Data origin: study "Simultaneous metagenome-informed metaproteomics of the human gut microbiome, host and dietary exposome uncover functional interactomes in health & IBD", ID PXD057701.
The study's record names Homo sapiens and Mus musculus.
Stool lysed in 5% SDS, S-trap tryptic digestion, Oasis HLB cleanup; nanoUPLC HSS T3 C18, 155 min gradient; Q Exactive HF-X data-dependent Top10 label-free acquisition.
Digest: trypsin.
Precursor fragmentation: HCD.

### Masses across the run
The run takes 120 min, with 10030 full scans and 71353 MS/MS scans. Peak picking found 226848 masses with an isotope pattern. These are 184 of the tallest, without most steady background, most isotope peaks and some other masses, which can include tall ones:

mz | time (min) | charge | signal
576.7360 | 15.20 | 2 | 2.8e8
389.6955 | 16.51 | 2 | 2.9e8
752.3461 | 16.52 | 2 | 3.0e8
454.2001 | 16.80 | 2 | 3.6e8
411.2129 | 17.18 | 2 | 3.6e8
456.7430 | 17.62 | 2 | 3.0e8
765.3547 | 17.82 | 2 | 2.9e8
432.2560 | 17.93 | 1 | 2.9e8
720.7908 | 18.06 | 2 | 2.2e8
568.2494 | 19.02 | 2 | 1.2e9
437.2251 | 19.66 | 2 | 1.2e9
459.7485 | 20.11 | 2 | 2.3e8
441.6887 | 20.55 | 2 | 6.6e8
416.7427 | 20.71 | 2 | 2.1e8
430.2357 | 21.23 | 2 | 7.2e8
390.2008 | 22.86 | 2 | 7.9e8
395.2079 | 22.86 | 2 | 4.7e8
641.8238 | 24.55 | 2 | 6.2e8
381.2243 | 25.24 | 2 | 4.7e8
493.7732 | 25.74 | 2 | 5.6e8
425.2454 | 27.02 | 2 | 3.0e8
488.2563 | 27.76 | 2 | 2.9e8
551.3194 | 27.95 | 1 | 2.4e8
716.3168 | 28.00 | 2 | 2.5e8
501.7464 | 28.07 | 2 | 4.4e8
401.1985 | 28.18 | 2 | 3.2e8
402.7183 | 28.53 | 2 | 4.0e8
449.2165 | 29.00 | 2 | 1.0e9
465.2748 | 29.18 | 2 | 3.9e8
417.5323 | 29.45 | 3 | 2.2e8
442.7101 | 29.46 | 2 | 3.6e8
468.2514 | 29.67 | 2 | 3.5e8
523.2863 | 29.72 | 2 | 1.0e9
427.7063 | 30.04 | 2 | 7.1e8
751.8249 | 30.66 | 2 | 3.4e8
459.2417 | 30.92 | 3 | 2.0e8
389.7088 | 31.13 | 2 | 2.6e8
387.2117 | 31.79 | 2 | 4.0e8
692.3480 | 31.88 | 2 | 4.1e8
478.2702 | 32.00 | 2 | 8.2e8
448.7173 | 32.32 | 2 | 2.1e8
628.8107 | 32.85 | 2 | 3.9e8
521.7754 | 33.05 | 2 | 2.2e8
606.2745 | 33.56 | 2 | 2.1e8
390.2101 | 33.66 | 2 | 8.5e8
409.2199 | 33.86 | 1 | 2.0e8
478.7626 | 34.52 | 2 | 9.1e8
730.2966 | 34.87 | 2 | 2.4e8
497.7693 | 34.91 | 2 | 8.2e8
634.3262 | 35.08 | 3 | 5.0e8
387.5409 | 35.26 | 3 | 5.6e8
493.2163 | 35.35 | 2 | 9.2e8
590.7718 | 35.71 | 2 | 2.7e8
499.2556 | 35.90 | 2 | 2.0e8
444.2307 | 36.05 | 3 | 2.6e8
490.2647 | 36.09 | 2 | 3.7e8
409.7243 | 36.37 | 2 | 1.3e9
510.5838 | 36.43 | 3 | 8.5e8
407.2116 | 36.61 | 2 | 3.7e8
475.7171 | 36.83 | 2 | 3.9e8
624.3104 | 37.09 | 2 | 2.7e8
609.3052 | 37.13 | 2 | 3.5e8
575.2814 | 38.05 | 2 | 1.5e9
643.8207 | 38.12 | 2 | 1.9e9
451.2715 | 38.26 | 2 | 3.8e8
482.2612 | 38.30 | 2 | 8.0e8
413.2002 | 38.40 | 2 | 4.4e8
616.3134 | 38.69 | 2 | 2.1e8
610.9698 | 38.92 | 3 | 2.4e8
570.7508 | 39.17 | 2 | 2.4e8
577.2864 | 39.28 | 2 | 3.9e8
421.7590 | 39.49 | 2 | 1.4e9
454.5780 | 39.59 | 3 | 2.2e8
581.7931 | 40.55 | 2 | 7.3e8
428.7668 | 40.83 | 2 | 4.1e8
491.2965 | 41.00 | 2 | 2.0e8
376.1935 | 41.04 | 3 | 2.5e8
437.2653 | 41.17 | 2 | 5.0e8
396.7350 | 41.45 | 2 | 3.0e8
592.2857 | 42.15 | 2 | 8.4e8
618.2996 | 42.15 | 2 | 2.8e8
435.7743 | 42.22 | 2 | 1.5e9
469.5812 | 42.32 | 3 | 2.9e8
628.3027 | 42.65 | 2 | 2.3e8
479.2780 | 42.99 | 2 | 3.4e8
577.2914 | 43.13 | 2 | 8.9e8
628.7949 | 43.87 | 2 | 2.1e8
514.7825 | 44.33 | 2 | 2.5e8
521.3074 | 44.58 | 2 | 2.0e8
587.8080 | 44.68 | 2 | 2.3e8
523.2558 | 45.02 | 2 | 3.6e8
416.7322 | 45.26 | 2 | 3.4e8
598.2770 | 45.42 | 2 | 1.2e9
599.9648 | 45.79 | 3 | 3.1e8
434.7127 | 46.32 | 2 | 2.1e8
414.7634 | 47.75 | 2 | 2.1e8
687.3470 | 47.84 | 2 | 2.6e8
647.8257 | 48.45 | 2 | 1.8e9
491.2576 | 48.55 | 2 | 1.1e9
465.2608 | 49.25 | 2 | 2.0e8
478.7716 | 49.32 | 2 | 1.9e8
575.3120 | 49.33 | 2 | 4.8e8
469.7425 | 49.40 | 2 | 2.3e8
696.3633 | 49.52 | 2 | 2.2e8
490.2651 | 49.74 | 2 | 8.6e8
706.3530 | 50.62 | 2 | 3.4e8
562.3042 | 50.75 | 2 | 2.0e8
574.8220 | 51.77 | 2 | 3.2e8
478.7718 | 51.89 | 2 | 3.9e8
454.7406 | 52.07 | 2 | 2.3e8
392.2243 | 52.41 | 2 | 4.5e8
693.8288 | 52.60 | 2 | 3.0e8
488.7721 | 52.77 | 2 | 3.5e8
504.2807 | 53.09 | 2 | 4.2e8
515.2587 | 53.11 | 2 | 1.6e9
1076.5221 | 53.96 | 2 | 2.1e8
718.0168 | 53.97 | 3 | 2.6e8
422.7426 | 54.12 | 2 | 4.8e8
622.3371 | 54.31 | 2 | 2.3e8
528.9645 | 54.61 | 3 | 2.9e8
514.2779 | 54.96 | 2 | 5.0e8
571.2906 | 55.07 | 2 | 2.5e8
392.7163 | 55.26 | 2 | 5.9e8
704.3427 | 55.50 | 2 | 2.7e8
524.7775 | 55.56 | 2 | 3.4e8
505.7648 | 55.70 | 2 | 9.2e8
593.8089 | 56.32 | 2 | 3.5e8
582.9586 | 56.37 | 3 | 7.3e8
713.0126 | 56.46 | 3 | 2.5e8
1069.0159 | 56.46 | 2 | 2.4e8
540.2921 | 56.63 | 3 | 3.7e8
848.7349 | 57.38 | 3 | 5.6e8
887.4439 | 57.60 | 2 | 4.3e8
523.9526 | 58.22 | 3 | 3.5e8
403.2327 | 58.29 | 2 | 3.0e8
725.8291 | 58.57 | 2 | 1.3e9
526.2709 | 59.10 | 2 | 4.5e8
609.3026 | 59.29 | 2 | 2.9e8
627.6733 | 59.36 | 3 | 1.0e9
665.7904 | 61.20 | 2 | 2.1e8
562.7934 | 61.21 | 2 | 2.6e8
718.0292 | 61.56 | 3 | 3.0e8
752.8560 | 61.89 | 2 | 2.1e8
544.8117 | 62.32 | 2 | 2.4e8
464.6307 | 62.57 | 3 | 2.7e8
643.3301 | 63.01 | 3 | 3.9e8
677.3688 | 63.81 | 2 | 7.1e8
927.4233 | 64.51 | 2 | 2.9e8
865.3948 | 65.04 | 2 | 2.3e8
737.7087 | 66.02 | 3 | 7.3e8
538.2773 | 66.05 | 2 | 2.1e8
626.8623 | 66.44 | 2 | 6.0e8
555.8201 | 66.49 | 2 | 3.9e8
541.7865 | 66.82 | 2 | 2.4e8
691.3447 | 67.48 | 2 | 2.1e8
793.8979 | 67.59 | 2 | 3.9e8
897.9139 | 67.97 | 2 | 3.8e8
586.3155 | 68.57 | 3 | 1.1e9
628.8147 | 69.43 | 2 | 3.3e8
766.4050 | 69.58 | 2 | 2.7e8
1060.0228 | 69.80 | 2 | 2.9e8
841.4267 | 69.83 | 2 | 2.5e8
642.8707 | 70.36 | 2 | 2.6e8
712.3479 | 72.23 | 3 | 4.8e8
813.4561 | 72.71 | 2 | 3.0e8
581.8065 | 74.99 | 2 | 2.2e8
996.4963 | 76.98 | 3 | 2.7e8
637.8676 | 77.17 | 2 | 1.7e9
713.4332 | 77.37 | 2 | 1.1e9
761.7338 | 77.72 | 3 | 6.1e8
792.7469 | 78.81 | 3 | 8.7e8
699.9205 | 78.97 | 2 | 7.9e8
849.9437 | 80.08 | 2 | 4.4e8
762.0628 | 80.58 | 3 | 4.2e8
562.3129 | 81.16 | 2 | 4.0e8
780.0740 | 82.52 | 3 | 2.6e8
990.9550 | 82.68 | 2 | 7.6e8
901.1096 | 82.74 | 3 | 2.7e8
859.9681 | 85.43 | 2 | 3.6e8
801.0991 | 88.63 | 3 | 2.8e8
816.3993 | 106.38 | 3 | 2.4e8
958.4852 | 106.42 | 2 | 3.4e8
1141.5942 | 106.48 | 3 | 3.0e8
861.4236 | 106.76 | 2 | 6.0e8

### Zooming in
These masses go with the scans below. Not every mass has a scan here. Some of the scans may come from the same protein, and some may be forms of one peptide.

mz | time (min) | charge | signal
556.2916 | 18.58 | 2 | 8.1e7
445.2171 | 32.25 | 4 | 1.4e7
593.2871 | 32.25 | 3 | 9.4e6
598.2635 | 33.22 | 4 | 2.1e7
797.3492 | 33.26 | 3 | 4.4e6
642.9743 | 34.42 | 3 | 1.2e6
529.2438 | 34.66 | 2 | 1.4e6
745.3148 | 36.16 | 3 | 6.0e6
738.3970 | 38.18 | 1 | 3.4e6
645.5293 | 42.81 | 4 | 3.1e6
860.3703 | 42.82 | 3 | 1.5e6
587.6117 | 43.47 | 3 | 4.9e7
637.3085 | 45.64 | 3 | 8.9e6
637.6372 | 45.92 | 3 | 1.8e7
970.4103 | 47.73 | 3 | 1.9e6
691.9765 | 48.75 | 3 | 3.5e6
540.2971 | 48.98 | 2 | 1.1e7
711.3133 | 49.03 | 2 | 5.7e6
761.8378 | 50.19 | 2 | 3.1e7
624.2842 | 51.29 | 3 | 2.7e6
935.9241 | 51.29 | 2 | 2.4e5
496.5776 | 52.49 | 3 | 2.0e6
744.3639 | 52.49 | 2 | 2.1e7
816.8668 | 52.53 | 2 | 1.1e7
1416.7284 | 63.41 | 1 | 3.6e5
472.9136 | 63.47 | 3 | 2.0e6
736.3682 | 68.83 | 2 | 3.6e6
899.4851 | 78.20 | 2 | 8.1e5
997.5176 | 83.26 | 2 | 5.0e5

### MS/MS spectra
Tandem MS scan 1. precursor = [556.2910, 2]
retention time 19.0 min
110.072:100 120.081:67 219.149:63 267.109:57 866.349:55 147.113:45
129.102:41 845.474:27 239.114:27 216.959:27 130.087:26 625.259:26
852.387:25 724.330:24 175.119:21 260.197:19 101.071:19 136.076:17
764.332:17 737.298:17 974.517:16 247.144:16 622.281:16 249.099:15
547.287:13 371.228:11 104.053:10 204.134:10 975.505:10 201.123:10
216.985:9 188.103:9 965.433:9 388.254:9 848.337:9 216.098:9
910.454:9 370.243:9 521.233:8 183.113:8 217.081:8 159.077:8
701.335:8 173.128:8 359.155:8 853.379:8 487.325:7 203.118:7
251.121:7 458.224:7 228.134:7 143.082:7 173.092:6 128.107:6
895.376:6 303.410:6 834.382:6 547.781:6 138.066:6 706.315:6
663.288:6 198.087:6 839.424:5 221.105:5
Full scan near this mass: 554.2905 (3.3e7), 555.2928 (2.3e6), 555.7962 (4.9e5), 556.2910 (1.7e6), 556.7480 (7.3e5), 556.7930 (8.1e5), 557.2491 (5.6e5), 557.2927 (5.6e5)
What it could be:
1) HETQEVQIK 99%
Protein: Mucin-2 (Muc2, Q80Z19, Mus musculus)
Peaks accounted for: 101.071 immonium Q; 110.072 immonium H; 129.102 y1-H2O; 130.087 y1-NH3; 147.113 y1; 228.134 internal-VQ; 239.114 a2; 249.099 b2-H2O; 260.197 y2; 267.109 b2; 359.155 internal-ETQ; 370.243 y3-H2O; 371.228 y3-NH3; 388.254 y3; 458.224 internal-TQEV; 487.325 y4; 547.287 parent-H2O^2; 547.781 parent-NH3^2; 625.259 b5; 706.315 b6-H2O; 724.330 b6; 834.382 b7-H2O; 845.474 y7; 852.387 b7; 974.517 y8

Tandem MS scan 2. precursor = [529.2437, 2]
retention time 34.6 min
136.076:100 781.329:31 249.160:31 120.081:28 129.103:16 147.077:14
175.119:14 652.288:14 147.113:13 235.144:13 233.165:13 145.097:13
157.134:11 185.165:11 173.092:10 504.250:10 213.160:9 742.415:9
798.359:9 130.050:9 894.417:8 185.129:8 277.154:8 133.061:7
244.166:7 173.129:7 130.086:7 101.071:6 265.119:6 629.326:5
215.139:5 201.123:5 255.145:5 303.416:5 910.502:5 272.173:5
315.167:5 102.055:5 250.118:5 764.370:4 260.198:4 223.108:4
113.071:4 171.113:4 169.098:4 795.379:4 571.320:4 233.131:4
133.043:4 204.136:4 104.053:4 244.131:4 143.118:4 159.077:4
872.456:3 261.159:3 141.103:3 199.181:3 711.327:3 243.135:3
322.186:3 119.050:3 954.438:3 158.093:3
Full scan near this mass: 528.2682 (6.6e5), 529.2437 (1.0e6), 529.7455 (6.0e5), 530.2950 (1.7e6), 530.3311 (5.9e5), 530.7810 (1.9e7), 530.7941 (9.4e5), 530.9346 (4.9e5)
What it could be:
1) YLEGC[Carbamidomethyl]YPR 98%
Protein: Mucin-2 (Muc2, Q80Z19, Mus musculus)
Peaks accounted for: 102.055 immonium E; 133.043 immonium C(cam); 136.076 immonium Y; 158.093 y1-NH3; 175.119 y1; 249.160 a2; 255.145 y2-NH3; 272.173 y2; 277.154 b2; 652.288 y5; 781.329 y6; 894.417 y7

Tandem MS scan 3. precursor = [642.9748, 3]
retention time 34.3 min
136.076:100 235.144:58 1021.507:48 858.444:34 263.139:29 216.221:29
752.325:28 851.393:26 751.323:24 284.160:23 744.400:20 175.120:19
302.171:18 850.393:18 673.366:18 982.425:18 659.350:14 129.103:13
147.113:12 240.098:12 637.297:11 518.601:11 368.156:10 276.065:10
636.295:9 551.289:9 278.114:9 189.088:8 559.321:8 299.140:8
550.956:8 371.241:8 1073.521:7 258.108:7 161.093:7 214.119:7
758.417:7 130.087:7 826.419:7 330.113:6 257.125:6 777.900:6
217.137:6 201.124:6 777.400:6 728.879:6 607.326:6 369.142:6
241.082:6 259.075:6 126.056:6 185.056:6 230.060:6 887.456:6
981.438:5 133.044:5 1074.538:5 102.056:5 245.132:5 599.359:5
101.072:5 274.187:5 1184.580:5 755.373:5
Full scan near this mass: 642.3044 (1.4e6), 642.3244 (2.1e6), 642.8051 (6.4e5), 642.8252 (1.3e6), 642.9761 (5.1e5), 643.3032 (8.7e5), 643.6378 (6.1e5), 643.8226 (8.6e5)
What it could be:
1) C[Carbamidomethyl]DPPPM[Oxidation]PTC[Carbamidomethyl]ANGLKPVR picked at isotope +1 55%
2) C[Carbamidomethyl]DPPPM[Oxidation]PTC[Carbamidomethyl]AN[Deamidated]GLKPVR 5%
Protein: Mucin-2 (Muc2, Q80Z19, Mus musculus), if the peptide is right
Fragments explained for the leading candidate: 133.044 a1; 175.120 y1; 274.187 y2; 276.065 b2; 371.241 y3; 518.601 y14^3; 550.956 y15^3; 551.289 y15^3 iso1; 728.879 y13^2; 777.400 y14^2; 777.900 y14^2 iso1

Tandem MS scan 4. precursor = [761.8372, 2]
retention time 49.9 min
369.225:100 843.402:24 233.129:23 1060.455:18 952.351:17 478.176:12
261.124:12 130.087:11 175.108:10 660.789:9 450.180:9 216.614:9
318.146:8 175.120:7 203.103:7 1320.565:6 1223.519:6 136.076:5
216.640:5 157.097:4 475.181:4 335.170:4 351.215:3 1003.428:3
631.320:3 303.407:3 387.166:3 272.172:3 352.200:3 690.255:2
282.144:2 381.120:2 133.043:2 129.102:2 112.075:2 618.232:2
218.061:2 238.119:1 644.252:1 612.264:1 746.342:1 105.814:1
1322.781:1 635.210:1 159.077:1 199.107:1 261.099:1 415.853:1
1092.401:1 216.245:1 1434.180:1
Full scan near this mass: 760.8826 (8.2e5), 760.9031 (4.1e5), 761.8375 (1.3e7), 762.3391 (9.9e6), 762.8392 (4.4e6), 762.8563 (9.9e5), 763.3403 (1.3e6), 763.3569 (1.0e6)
What it could be:
1) TTPYGC[Carbamidomethyl]PDFDPPR 99%
Protein: Mucin-2 (Muc2, Q80Z19, Mus musculus)
Peaks accounted for: 133.043 immonium C(cam); 136.076 immonium Y; 175.108 a2; 175.120 y1; 199.107 internal-TP; 203.103 b2; 218.061 internal-GC[Carbamidomethyl]; 233.129 internal-PY-CO; 261.124 internal-PY; 272.172 y2; 282.144 b3-H2O; 318.146 internal-PYG; 351.215 y3-H2O; 352.200 y3-NH3; 369.225 y3; 475.181 internal-PDFD; 478.176 internal-PYGC[Carbamidomethyl]; 612.264 y10^2; 631.320 y5; 660.789 y11^2; 690.255 internal-PYGC[Carbamidomethyl]PD; 746.342 y6; 843.402 y7; 1003.428 y8; 1060.455 y9; 1223.519 y10; 1320.565 y11

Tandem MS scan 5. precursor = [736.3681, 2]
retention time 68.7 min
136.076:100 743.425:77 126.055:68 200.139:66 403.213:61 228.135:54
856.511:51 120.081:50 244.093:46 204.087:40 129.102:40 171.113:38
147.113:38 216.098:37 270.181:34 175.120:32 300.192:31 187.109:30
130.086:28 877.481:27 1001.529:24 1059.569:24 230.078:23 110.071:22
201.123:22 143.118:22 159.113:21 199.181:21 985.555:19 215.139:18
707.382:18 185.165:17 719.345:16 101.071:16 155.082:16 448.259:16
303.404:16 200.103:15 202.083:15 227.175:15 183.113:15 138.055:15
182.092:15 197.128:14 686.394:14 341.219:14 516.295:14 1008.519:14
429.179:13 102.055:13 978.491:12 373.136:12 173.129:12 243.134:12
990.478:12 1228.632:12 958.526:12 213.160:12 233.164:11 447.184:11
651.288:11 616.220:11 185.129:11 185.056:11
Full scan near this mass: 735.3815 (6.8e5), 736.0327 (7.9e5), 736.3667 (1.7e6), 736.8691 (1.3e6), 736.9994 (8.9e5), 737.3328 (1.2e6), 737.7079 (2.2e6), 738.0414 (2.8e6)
What it could be:
1) NEDQEIGGIIPMR 99%
Protein: Mucin-2 (Muc2, Q80Z19, Mus musculus)
Peaks accounted for: 101.071 immonium Q; 102.055 immonium E; 175.120 y1; 216.098 a2; 228.135 internal-IGG; 244.093 b2; 341.219 internal-IGGI; 373.136 internal-EDQ; 403.213 y3; 516.295 y4; 616.220 b5; 686.394 y6; 743.425 y7; 856.511 y8; 985.555 y9; 1228.632 y11

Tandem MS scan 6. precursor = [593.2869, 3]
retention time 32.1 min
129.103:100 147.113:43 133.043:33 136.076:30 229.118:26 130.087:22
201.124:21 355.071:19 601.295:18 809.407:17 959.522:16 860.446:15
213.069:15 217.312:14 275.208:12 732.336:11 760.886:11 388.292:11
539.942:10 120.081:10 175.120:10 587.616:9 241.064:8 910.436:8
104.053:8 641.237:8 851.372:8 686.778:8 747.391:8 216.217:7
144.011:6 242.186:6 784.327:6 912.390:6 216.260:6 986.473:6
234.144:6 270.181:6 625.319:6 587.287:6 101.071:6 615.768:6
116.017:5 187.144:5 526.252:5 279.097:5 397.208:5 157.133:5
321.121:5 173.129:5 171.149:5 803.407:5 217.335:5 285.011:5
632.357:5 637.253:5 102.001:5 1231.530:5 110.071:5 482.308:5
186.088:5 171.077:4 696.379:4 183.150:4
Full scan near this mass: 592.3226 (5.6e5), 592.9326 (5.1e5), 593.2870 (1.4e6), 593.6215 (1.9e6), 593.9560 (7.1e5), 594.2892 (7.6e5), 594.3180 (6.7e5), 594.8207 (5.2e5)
What it could be:
1) C[Carbamidomethyl]PEDRPIYDEDLKK 99%
Protein: Mucin-2 (Muc2, Q80Z19, Mus musculus)
Peaks accounted for: 129.103 y1-H2O; 130.087 y1-NH3; 133.043 a1; 136.076 immonium Y; 147.113 y1; 275.208 y2; 321.121 b5-NH3^2; 388.292 y3; 539.942 y13^3; 587.287 parent-H2O^3; 587.616 parent-NH3^3; 632.357 y5; 641.237 b5-NH3; 686.778 b11-H2O^2; 747.391 y6; 760.886 y12^2; 809.407 y13^2; 851.372 b7-NH3

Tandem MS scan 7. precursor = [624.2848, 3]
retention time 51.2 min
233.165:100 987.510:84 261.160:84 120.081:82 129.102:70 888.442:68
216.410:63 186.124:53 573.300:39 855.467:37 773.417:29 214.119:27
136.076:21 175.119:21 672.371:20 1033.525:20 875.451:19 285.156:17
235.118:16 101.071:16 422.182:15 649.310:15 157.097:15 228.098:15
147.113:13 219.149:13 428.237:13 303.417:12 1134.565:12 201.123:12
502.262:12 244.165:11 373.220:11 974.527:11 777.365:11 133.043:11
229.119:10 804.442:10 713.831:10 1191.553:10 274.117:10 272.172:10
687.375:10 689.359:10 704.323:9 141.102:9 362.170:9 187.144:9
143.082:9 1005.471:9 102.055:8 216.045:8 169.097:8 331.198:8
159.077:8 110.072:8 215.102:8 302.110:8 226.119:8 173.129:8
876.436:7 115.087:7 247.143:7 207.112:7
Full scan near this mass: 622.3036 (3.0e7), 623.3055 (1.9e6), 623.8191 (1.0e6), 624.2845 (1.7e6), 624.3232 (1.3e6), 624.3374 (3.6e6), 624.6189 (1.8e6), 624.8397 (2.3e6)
What it could be:
1) GVC[Carbamidomethyl]EPHWEVQNISC[Carbamidomethyl]R 90%
Protein: Mucin-2 (Muc2, Q80Z19, Mus musculus)
Peaks accounted for: 101.071 immonium Q; 102.055 immonium E; 110.072 immonium H; 129.102 a2; 133.043 immonium C(cam); 157.097 b2; 175.119 y1; 422.182 y3; 649.310 y5; 777.365 y6; 876.436 y7; 1005.471 y8; 1191.553 y9

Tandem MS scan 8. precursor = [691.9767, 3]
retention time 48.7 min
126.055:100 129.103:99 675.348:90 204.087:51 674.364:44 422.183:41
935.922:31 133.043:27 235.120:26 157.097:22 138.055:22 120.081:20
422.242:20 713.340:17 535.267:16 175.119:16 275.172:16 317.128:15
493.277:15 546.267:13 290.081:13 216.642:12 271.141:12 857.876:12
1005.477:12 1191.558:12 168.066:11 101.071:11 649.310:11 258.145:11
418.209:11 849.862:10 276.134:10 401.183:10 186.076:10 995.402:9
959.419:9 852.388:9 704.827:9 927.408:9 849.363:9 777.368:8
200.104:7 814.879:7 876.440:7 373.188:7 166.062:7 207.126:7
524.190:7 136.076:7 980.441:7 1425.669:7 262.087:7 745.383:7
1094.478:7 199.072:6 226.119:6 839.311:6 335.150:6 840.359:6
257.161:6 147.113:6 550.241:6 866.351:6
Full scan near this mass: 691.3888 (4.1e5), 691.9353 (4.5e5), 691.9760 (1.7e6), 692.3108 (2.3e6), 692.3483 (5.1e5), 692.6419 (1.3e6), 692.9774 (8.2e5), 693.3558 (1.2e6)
What it could be: no reliable match

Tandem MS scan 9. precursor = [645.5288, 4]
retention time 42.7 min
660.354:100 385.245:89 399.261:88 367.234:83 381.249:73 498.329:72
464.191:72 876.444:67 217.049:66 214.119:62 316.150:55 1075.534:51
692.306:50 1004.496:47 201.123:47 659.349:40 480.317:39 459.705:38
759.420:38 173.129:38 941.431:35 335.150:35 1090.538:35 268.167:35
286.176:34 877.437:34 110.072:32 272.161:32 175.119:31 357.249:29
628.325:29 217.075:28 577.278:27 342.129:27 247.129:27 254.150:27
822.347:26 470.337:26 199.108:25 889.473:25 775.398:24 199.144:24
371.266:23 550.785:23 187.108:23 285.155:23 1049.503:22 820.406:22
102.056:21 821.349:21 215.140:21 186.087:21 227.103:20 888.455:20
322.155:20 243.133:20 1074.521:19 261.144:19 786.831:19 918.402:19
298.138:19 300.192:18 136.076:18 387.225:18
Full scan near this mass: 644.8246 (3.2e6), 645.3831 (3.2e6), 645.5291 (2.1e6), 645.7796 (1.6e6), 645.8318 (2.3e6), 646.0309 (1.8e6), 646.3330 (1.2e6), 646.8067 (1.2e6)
What it could be:
1) ENGGDRETFTHVC[Carbamidomethyl]SAPEDIEC[Carbamidomethyl]R 90%
Protein: Mucin-2 (Muc2, Q80Z19, Mus musculus)
Peaks accounted for: 102.056 a1; 110.072 immonium H; 175.119 y1; 335.150 y2; 459.705 y7^2; 464.191 y3; 577.278 y4; 692.306 y5; 786.831 b14-H2O^2; 821.349 y6; 822.347 b15-H2O^2; 918.402 y7

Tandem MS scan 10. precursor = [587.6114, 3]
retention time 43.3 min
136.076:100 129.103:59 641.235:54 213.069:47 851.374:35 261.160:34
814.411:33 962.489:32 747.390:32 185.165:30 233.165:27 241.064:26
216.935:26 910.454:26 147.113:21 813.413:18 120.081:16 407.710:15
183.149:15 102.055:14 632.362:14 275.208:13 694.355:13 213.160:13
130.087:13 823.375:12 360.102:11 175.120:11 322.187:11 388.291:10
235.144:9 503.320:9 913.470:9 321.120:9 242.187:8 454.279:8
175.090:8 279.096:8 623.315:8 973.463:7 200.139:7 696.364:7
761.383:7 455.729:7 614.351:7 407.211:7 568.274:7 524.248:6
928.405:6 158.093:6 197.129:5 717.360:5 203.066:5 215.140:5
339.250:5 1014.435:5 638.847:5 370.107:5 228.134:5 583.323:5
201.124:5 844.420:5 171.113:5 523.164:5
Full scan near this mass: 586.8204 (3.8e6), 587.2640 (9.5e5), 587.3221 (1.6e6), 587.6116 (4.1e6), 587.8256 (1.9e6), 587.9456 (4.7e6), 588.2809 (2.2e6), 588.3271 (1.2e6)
Compared with scan 6, this peptide measures about 17.03 Da lighter. The peaks in common include that scan's y1, y2, y3, y5 and y6.
What it could be:
1) C[Pyro-carbamidomethyl]PEDRPIYDEDLKK 75%
Protein: Mucin-2 (Muc2, Q80Z19, Mus musculus), if the peptide is right
Peaks accounted for: 102.055 immonium E; 129.103 y1-H2O; 130.087 y1-NH3; 136.076 immonium Y; 147.113 y1; 213.069 a2; 241.064 b2; 242.187 internal-LK; 275.208 y2; 279.096 internal-YD; 321.120 b5^2; 360.102 internal-DED; 370.107 b3; 388.291 y3; 455.729 y7^2; 503.320 y4; 523.164 internal-YDED; 614.351 y5-H2O; 632.362 y5; 638.847 y10^2; 641.235 b5; 696.364 y11^2; 747.390 y6; 823.375 a7; 851.374 b7; 910.454 y7; 1014.435 b8

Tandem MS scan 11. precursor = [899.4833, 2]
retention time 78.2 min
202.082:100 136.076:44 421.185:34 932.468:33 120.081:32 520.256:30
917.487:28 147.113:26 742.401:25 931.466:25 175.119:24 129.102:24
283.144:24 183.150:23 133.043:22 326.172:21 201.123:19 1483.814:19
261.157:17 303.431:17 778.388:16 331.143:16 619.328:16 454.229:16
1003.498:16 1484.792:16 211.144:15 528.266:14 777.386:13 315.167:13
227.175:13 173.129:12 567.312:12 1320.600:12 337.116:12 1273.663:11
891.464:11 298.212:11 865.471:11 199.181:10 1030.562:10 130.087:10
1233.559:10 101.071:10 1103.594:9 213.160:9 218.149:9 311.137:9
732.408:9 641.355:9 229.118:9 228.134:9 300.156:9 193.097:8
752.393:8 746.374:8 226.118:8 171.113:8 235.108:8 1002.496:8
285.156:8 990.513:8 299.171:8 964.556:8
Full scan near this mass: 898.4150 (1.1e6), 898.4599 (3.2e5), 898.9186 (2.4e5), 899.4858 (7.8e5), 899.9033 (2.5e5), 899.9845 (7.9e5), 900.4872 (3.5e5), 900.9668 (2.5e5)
What it could be:
1) SNIPLDQLGQIVVC[Carbamidomethyl]NK 99%
Protein: Mucin-2 (Muc2, Q80Z19, Mus musculus)
Peaks accounted for: 101.071 immonium Q; 129.102 y1-H2O; 130.087 y1-NH3; 133.043 immonium C(cam); 147.113 y1; 202.082 b2; 261.157 y2; 299.171 internal-QLG; 315.167 b3; 326.172 internal-PLD; 421.185 y3; 454.229 internal-PLDQ; 520.256 y4; 567.312 internal-PLDQL; 619.328 y5; 732.408 y6; 742.401 y13^2; 917.487 y8; 1030.562 y9; 1273.663 y11; 1483.814 y13

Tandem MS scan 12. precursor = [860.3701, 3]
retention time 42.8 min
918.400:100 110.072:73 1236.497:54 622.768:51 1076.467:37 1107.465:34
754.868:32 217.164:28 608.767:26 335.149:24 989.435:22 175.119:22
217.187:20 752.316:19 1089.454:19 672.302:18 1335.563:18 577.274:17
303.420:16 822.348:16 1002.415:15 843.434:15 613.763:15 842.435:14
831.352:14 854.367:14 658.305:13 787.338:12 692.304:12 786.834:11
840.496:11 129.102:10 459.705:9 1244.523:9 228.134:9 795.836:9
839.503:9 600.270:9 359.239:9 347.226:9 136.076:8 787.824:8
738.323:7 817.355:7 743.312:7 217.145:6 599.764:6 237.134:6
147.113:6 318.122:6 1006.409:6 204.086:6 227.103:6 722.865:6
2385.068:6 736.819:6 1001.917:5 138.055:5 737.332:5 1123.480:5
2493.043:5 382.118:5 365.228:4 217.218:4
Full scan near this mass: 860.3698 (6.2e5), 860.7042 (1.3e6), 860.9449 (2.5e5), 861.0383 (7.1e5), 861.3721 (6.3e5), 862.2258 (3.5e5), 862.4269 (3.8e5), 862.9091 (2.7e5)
Same neutral mass as scan 9, in a different charge state and at about the same time. Recurring here: scan 9's y1, y2, y4, y5, y7 and y7^2.
What it could be:
1) ENGGDRETFTHVC[Carbamidomethyl]SAPEDIEC[Carbamidomethyl]R 99%
Protein: Mucin-2 (Muc2, Q80Z19, Mus musculus)
Peaks accounted for: 110.072 immonium H; 175.119 y1; 227.103 internal-PE; 237.134 internal-HV; 318.122 y2-NH3; 335.149 y2; 459.705 y7^2; 577.274 y4; 613.763 b11-H2O^2; 622.768 b11^2; 672.302 b12^2; 692.304 y5; 736.819 y12^2; 743.312 b13-H2O^2; 752.316 b13^2; 786.834 b14-H2O^2; 787.338 y13^2; 795.836 b14^2; 817.355 y21^3; 822.348 b15-H2O^2; 831.352 b15^2; 854.367 parent-H2O^3; 918.400 y7; 989.435 y8; 1001.917 b18^2; 1006.409 b9; 1076.467 y9; 1089.454 b10-H2O; 1107.465 b10; 1236.497 y10; 1244.523 b11; 1335.563 y11

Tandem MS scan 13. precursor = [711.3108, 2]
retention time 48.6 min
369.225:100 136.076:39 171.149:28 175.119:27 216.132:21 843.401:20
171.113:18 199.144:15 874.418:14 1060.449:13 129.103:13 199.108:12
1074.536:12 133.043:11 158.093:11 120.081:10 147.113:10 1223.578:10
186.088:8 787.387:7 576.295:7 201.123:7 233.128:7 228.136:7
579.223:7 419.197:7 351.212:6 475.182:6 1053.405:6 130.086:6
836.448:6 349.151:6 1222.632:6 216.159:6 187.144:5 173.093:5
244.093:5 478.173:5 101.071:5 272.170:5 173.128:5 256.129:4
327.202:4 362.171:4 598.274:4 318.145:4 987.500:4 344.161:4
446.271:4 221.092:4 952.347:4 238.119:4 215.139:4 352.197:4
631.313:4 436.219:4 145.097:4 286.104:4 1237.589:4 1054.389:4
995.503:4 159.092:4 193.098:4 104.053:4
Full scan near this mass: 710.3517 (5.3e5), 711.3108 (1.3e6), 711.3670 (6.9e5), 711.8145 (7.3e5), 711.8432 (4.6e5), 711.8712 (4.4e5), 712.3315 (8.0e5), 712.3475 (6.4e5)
Relative to scan 4, this peptide measures about 101.05 Da lighter. Recurring here: that scan's y1, y2, y3, y5, y7 and y9.
What it could be:
1) TPYGC[Carbamidomethyl]PDFDPPR 99%
Protein: Mucin-2 (Muc2, Q80Z19, Mus musculus)
Peaks accounted for: 120.081 immonium F; 133.043 immonium C(cam); 136.076 immonium Y; 158.093 y1-NH3; 171.113 a2; 175.119 y1; 193.098 internal-YG-CO; 199.108 b2; 221.092 internal-YG; 272.170 y2; 318.145 internal-PYG; 344.161 b3-H2O; 351.212 y3-H2O; 352.197 y3-NH3; 362.171 b3; 369.225 y3; 419.197 b4; 475.182 internal-PDFD; 478.173 internal-PYGC[Carbamidomethyl]; 579.223 b5; 631.313 y5; 843.401 y7; 1053.405 b9; 1060.449 y9

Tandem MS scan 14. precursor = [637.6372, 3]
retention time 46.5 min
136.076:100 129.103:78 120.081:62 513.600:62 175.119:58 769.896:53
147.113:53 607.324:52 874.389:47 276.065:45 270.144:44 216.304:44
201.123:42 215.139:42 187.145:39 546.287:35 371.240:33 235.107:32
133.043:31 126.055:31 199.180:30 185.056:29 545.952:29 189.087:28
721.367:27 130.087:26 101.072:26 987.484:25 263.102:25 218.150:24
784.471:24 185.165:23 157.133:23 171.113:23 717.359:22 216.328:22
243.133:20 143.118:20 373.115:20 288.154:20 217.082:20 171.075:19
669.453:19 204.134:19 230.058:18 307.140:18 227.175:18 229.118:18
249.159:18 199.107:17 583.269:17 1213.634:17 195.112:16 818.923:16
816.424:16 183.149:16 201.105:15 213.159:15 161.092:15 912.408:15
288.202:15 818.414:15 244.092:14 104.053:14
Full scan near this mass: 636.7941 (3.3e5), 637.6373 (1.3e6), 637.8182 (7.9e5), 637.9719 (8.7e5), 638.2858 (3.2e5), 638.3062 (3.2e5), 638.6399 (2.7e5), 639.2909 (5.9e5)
What it could be:
1) C[Carbamidomethyl]DPPPMPTC[Carbamidomethyl]AN[Deamidated]GLKPVR 98%
Protein: Mucin-2 (Muc2, Q80Z19, Mus musculus)
Peaks accounted for: 104.053 immonium M; 133.043 a1; 175.119 y1; 244.092 internal-AN[Deamidated]G; 276.065 b2; 371.240 y3; 373.115 b3; 513.600 y14^3; 545.952 y15^3; 546.287 y15^3 iso1; 607.324 y11^2; 669.453 y6; 721.367 y13^2; 769.896 y14^2; 784.471 y7; 818.414 y15^2; 818.923 y15^2 iso1; 1213.634 y11

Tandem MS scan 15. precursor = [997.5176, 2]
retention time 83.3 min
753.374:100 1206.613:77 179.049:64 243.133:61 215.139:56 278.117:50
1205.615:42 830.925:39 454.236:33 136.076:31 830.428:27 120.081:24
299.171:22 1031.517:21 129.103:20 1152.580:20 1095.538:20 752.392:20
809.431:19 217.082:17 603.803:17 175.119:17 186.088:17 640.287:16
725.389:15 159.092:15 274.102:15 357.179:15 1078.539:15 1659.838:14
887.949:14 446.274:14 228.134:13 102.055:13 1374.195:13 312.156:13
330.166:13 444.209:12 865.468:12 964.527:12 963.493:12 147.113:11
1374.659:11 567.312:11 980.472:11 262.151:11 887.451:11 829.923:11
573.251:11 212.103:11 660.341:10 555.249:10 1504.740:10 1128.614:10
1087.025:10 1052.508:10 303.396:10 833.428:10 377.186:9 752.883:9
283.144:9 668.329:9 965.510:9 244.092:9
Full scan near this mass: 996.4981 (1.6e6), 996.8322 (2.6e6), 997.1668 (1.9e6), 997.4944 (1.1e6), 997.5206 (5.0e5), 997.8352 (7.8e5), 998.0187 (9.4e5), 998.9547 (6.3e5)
What it could be:
1) AVMHSNIPLDQLGQIVVC[Carbamidomethyl] 99%
Protein: Mucin-2 (Muc2, Q80Z19, Mus musculus)
Peaks accounted for: 179.049 y1; 278.117 y2; 299.171 internal-QLG; 357.179 internal-LDQ; 377.186 y3; 567.312 internal-PLDQL; 603.803 b11^2; 640.287 b6; 660.341 b12^2; 752.883 b14^2; 753.374 b7; 809.431 b15^2; 963.493 b9; 1031.517 y9; 1078.539 b10; 1206.613 b11; 1504.740 b14

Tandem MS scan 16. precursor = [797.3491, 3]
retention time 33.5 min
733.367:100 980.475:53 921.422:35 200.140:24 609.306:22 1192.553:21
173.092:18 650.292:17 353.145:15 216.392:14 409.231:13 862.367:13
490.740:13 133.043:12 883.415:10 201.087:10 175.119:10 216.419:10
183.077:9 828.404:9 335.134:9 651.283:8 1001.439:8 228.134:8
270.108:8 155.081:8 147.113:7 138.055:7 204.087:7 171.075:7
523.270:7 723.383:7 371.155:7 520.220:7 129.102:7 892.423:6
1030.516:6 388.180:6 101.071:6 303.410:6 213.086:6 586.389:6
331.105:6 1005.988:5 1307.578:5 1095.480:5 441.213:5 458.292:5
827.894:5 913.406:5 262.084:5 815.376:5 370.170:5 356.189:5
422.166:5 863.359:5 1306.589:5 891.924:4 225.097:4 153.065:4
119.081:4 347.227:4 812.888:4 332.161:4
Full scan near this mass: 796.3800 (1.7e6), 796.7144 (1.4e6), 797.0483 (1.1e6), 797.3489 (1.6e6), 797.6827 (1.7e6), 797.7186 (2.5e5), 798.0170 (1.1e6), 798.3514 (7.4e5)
What it could be:
1) EASTC[Carbamidomethyl]PDVSHNPDPC[Carbamidomethyl]SLNPHR 99%
Protein: Mucin-2 (Muc2, Q80Z19, Mus musculus)
Peaks accounted for: 133.043 immonium C(cam); 173.092 a2; 175.119 y1; 183.077 b2-H2O; 201.087 b2; 270.108 b3-H2O; 371.155 b4-H2O; 409.231 y3; 490.740 y8^2; 523.270 y4; 650.292 internal-PDVSHN; 723.383 y6; 815.376 y14^2; 883.415 y7; 921.422 y16^2; 980.475 y8; 1001.439 y17^2; 1192.553 y10; 1306.589 y11

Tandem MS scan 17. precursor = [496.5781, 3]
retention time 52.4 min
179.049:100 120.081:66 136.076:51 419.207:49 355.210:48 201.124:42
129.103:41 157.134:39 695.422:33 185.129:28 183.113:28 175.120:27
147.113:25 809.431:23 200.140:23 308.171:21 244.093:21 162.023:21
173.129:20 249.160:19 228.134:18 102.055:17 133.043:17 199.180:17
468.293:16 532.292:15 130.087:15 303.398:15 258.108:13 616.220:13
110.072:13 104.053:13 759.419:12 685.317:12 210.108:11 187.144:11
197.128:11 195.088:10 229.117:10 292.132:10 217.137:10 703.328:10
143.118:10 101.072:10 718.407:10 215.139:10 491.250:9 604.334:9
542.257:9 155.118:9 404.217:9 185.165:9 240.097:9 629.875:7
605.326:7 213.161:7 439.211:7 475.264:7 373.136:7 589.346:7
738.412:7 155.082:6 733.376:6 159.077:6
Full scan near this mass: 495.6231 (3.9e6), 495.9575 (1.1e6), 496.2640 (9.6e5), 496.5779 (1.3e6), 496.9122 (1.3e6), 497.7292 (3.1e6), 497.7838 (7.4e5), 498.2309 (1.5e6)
Compared with scan 5, this peptide measures about 15.99 Da heavier. Shared peaks include that scan's b2, b5 and y1. Shifted by that mass: that scan's y3 to 419.207, y4 to 532.292, y7 to 759.419.
What it could be:
1) NEDQEIGGIIPM[Oxidation]R 90%
Protein: Mucin-2 (Muc2, Q80Z19, Mus musculus)
Peaks accounted for: 101.072 immonium Q; 102.055 immonium E; 104.053 immonium M; 175.120 y1; 210.108 y3^2; 244.093 b2; 355.210 y3-CH4SO; 419.207 y3; 468.293 y4-CH4SO; 532.292 y4; 616.220 b5; 695.422 y7-CH4SO; 759.419 y7

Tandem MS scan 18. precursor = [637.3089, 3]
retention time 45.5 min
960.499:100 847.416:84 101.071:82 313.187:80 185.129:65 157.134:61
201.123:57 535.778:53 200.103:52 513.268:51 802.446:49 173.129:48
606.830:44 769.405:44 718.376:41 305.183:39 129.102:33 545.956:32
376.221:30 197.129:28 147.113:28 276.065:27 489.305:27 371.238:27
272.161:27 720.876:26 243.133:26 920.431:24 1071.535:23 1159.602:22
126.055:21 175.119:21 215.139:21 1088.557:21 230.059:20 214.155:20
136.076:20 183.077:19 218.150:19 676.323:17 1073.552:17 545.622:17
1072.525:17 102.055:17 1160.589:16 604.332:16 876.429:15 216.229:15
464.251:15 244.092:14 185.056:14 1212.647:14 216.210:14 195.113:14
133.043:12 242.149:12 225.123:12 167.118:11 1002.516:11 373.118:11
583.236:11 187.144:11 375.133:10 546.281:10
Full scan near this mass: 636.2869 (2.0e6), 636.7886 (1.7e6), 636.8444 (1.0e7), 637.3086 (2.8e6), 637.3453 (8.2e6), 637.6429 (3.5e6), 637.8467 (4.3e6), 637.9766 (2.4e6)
Relative to scan 14, the neutral mass is about 0.98 Da lighter. The peaks in common include that scan's b2, b3, y1 and y3. Moved by the same mass, divided by the ion's charge: that scan's y11 to 1212.647, y11^2 to 606.830, y13^2 to 720.876, y14^2 to 769.405, y14^3 to 513.268.
What it could be:
1) C[Carbamidomethyl]DPPPMPTC[Carbamidomethyl]ANGLKPVR 90%
Protein: Mucin-2 (Muc2, Q80Z19, Mus musculus)
Peaks accounted for: 133.043 a1; 175.119 y1; 276.065 b2; 371.238 y3; 373.118 b3; 513.268 y14^3; 545.622 y15^3; 545.956 y15^3 iso1; 606.830 y11^2; 720.876 y13^2; 769.405 y14^2; 1212.647 y11

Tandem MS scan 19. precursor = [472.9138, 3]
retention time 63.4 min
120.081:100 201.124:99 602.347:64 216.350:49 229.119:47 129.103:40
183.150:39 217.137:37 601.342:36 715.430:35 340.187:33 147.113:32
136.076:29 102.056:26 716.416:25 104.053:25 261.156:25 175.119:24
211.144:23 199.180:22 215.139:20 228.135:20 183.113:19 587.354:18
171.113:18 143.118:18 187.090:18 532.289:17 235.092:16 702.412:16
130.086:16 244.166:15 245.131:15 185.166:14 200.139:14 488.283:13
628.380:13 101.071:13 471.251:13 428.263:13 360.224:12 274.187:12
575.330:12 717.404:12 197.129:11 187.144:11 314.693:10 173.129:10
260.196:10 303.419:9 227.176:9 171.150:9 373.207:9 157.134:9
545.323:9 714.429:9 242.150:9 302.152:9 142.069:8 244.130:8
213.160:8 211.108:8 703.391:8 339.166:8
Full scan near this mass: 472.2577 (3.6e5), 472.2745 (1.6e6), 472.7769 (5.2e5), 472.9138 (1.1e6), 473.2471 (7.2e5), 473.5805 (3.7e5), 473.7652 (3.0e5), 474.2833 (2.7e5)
What it could be:
1) MMPIEVEVQVNK 90%
Protein: Mucin-2 (Muc2, Q80Z19, Mus musculus)
Peaks accounted for: 101.071 immonium Q; 102.056 immonium E; 104.053 immonium M; 129.103 y1-H2O; 130.086 y1-NH3; 147.113 y1; 235.092 a2; 244.130 y2-NH3; 261.156 y2; 360.224 y3; 488.283 y4; 587.354 y5

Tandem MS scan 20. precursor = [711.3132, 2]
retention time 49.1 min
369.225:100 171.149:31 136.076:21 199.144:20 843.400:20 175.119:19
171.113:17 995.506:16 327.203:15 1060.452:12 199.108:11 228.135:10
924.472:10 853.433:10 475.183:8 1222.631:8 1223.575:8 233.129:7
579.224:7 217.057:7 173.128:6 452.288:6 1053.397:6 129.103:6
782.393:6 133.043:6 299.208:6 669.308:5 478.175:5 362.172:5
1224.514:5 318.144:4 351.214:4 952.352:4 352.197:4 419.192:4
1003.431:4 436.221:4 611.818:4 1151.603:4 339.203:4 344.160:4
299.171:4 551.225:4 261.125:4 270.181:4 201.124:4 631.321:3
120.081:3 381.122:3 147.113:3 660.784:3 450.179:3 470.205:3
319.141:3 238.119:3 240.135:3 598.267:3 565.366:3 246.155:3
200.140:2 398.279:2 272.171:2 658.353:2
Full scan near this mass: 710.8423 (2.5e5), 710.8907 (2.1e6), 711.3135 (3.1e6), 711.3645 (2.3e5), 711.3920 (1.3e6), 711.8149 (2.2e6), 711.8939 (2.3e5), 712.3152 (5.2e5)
Same precursor as scan 13. The peaks in common include that scan's b5, b9, y1, y2, y3, y5, y7 and y9.
What it could be:
1) TPYGC[Carbamidomethyl]PDFDPPR 99%
Protein: Mucin-2 (Muc2, Q80Z19, Mus musculus)
Peaks accounted for: 120.081 immonium F; 133.043 immonium C(cam); 136.076 immonium Y; 171.113 a2; 175.119 y1; 199.108 b2; 233.129 internal-PY-CO; 261.125 internal-PY; 272.171 y2; 318.144 internal-PYG; 344.160 b3-H2O; 351.214 y3-H2O; 352.197 y3-NH3; 362.172 b3; 369.225 y3; 381.122 internal-YGC[Carbamidomethyl]; 419.192 b4; 475.183 internal-PDFD; 478.175 internal-PYGC[Carbamidomethyl]; 551.225 a5; 579.224 b5; 631.321 y5; 660.784 y11^2; 843.400 y7; 1003.431 y8; 1053.397 b9; 1060.452 y9

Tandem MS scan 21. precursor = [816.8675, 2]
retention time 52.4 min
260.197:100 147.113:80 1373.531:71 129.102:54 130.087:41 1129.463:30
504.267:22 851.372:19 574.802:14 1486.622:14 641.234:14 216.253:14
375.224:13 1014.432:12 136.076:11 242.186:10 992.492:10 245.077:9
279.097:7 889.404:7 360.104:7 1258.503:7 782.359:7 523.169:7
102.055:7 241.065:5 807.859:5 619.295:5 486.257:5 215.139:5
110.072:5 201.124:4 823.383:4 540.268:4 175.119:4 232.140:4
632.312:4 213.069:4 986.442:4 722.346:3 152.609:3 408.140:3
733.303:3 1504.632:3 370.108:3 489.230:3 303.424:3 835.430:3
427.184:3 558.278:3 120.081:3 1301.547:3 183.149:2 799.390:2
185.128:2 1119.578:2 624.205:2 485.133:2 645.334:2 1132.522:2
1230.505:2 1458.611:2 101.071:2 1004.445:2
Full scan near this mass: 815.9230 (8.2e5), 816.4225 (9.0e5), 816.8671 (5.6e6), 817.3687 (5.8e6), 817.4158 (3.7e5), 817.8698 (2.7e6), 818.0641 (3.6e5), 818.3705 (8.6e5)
What it could be:
1) C[Pyro-carbamidomethyl]PEDRPIYDEDLK 75%
Protein: Mucin-2 (Muc2, Q80Z19, Mus musculus), if the peptide is right
Peaks accounted for: 102.055 immonium E; 129.102 y1-H2O; 130.087 y1-NH3; 136.076 immonium Y; 147.113 y1; 213.069 a2; 241.065 b2; 242.186 y2-H2O; 245.077 internal-ED; 260.197 y2; 279.097 internal-YD; 360.104 internal-DED; 370.108 b3; 375.224 y3; 408.140 internal-YDE; 485.133 b4; 486.257 y4-H2O; 504.267 y4; 523.169 internal-YDED; 574.802 y9^2; 619.295 y5; 624.205 b5-NH3; 632.312 y10^2; 641.234 b5; 733.303 internal-PIYDED; 782.359 y6; 807.859 parent-H2O^2; 823.383 a7; 851.372 b7; 986.442 a8; 992.492 y8; 1014.432 b8; 1129.463 b9; 1230.505 a10; 1258.503 b10; 1373.531 b11; 1486.622 b12

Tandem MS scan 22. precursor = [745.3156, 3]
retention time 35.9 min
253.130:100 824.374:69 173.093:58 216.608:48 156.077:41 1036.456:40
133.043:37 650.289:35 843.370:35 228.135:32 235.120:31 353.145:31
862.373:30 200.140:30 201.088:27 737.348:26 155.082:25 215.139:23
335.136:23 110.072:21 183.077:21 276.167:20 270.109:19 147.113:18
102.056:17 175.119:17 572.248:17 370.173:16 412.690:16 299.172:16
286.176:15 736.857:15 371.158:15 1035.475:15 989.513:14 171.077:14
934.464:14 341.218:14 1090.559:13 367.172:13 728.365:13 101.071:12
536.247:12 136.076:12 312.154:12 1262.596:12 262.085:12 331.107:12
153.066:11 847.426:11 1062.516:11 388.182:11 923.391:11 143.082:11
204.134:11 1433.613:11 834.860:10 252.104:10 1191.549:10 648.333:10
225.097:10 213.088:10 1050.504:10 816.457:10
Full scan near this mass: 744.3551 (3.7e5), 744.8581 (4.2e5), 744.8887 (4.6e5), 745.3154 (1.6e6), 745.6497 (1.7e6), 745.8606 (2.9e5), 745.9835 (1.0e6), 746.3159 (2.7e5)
Against scan 16, this peptide measures about 156.10 Da lighter. Shared peaks include scan 16's b2. Shifted by that mass, divided by the ion's charge: that scan's y3 to 253.130 (y2 here), y4 to 367.172 (y3 here), y8 to 824.374 (y7 here), y8^2 to 412.690 (y7^2 here), y10 to 1036.456 (y9 here).
What it could be:
1) EASTC[Carbamidomethyl]PDVSHNPDPC[Carbamidomethyl]SLNPH 90%
Protein: Mucin-2 (Muc2, Q80Z19, Mus musculus)
Peaks accounted for: 102.056 a1; 110.072 immonium H; 133.043 immonium C(cam); 156.077 y1; 173.093 a2; 183.077 b2-H2O; 201.088 b2; 235.120 y2-H2O; 253.130 y2; 270.109 b3-H2O; 312.154 internal-PDV; 367.172 y3; 371.158 b4-H2O; 412.690 y7^2; 536.247 internal-PDVSH; 572.248 internal-PC[Carbamidomethyl]SLN; 650.289 internal-PDVSHN; 824.374 y7; 834.860 y15-NH3^2; 843.370 y15^2; 923.391 y16^2; 1036.456 y9

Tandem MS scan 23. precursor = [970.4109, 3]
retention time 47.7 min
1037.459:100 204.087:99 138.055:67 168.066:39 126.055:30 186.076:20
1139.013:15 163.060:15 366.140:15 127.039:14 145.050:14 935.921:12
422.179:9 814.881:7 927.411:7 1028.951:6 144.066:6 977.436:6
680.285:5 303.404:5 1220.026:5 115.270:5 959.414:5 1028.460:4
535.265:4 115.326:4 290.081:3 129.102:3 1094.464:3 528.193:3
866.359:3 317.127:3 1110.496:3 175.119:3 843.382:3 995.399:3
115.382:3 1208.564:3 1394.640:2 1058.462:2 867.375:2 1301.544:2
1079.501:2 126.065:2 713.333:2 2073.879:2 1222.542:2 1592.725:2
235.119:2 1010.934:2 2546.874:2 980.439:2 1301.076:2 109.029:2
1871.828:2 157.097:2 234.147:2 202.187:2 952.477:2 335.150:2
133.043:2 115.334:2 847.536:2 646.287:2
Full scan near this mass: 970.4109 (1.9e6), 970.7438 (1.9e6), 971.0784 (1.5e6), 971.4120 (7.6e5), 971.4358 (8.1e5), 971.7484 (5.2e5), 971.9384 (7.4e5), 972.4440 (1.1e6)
What it could be:
1) GVC[Carbamidomethyl]EPHWEVQN[Glycan:HexNAc2Hex3Fuc1]ISC[Carbamidomethyl]R 90%
Protein: Mucin-2 (Muc2, Q80Z19, Mus musculus)
Peaks accounted for: 129.102 a2; 133.043 immonium C(cam); 138.055 oxonium HexNAc fragment; 144.066 oxonium HexNAc fragment; 157.097 b2; 168.066 oxonium HexNAc-2H2O; 175.119 y1; 186.076 oxonium HexNAc-H2O; 204.087 oxonium HexNAc; 235.119 internal-PH; 290.081 internal-C[Carbamidomethyl]E; 317.127 b3; 335.150 y2; 366.140 oxonium HexHexNAc; 422.179 y3; 528.193 oxonium Hex2HexNAc; 535.265 y4; 680.285 b6; 713.333 y11^2; 866.359 b7; 935.921 Y0^2; 995.399 b8; 1037.459 Y1^2; 1094.464 b9; 1110.496 Y1+Fuc^2; 1139.013 Y2^2; 1220.026 Y3^2; 1222.542 b10; 1301.076 Y4^2; 2073.879 Y1

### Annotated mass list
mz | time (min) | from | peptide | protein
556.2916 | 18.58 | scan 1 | HETQEVQIK | Muc2
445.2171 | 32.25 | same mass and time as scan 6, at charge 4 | C[Carbamidomethyl]PEDRPIYDEDLKK | Muc2
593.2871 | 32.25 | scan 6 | C[Carbamidomethyl]PEDRPIYDEDLKK | Muc2
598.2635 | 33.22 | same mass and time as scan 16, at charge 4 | EASTC[Carbamidomethyl]PDVSHNPDPC[Carbamidomethyl]SLNPHR | Muc2
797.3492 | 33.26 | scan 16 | EASTC[Carbamidomethyl]PDVSHNPDPC[Carbamidomethyl]SLNPHR | Muc2
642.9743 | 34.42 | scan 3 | C[Carbamidomethyl]DPPPM[Oxidation]PTC[Carbamidomethyl]ANGLKPVR picked at isotope +1 (uncertain) | Muc2, if the peptide is right
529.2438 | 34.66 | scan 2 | YLEGC[Carbamidomethyl]YPR | Muc2
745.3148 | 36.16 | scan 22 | EASTC[Carbamidomethyl]PDVSHNPDPC[Carbamidomethyl]SLNPH | Muc2
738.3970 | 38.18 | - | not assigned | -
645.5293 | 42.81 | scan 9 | ENGGDRETFTHVC[Carbamidomethyl]SAPEDIEC[Carbamidomethyl]R | Muc2
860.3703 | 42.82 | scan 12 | ENGGDRETFTHVC[Carbamidomethyl]SAPEDIEC[Carbamidomethyl]R | Muc2
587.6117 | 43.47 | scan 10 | C[Pyro-carbamidomethyl]PEDRPIYDEDLKK (uncertain) | Muc2, if the peptide is right
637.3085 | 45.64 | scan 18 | C[Carbamidomethyl]DPPPMPTC[Carbamidomethyl]ANGLKPVR | Muc2
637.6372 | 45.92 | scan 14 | C[Carbamidomethyl]DPPPMPTC[Carbamidomethyl]AN[Deamidated]GLKPVR | Muc2
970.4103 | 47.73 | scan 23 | GVC[Carbamidomethyl]EPHWEVQN[Glycan:HexNAc2Hex3Fuc1]ISC[Carbamidomethyl]R | Muc2
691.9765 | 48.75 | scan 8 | not assigned | -
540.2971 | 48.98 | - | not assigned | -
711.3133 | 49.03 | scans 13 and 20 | TPYGC[Carbamidomethyl]PDFDPPR | Muc2
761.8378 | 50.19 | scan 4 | TTPYGC[Carbamidomethyl]PDFDPPR | Muc2
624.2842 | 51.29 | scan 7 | GVC[Carbamidomethyl]EPHWEVQNISC[Carbamidomethyl]R | Muc2
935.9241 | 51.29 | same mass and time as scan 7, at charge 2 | GVC[Carbamidomethyl]EPHWEVQNISC[Carbamidomethyl]R | Muc2
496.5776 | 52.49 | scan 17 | NEDQEIGGIIPM[Oxidation]R | Muc2
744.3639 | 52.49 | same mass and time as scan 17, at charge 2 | NEDQEIGGIIPM[Oxidation]R | Muc2
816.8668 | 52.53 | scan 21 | C[Pyro-carbamidomethyl]PEDRPIYDEDLK (uncertain) | Muc2, if the peptide is right
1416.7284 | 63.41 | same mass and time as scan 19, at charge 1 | MMPIEVEVQVNK | Muc2
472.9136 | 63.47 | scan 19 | MMPIEVEVQVNK | Muc2
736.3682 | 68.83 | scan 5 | NEDQEIGGIIPMR | Muc2
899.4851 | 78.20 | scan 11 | SNIPLDQLGQIVVC[Carbamidomethyl]NK | Muc2
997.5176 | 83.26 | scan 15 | AVMHSNIPLDQLGQIVVC[Carbamidomethyl] | Muc2

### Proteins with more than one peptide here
- Scans 1, 2, 4, 5, 6, 7, 9, 11, 12, 13, 14, 15, 16, 17, 18, 19, 20, 22 and 23: 14 peptides of Mucin-2 (Muc2, Q80Z19, Mus musculus). These scans cover residues 1021-1041, 1157-1178, 1312-1333, 2900-2934, 2942-2954, 3808-3820, 3849-3865, 3944-3952 and 3956-3967 of its 4576 residues. Scans 3, 10 and 21 may belong here too.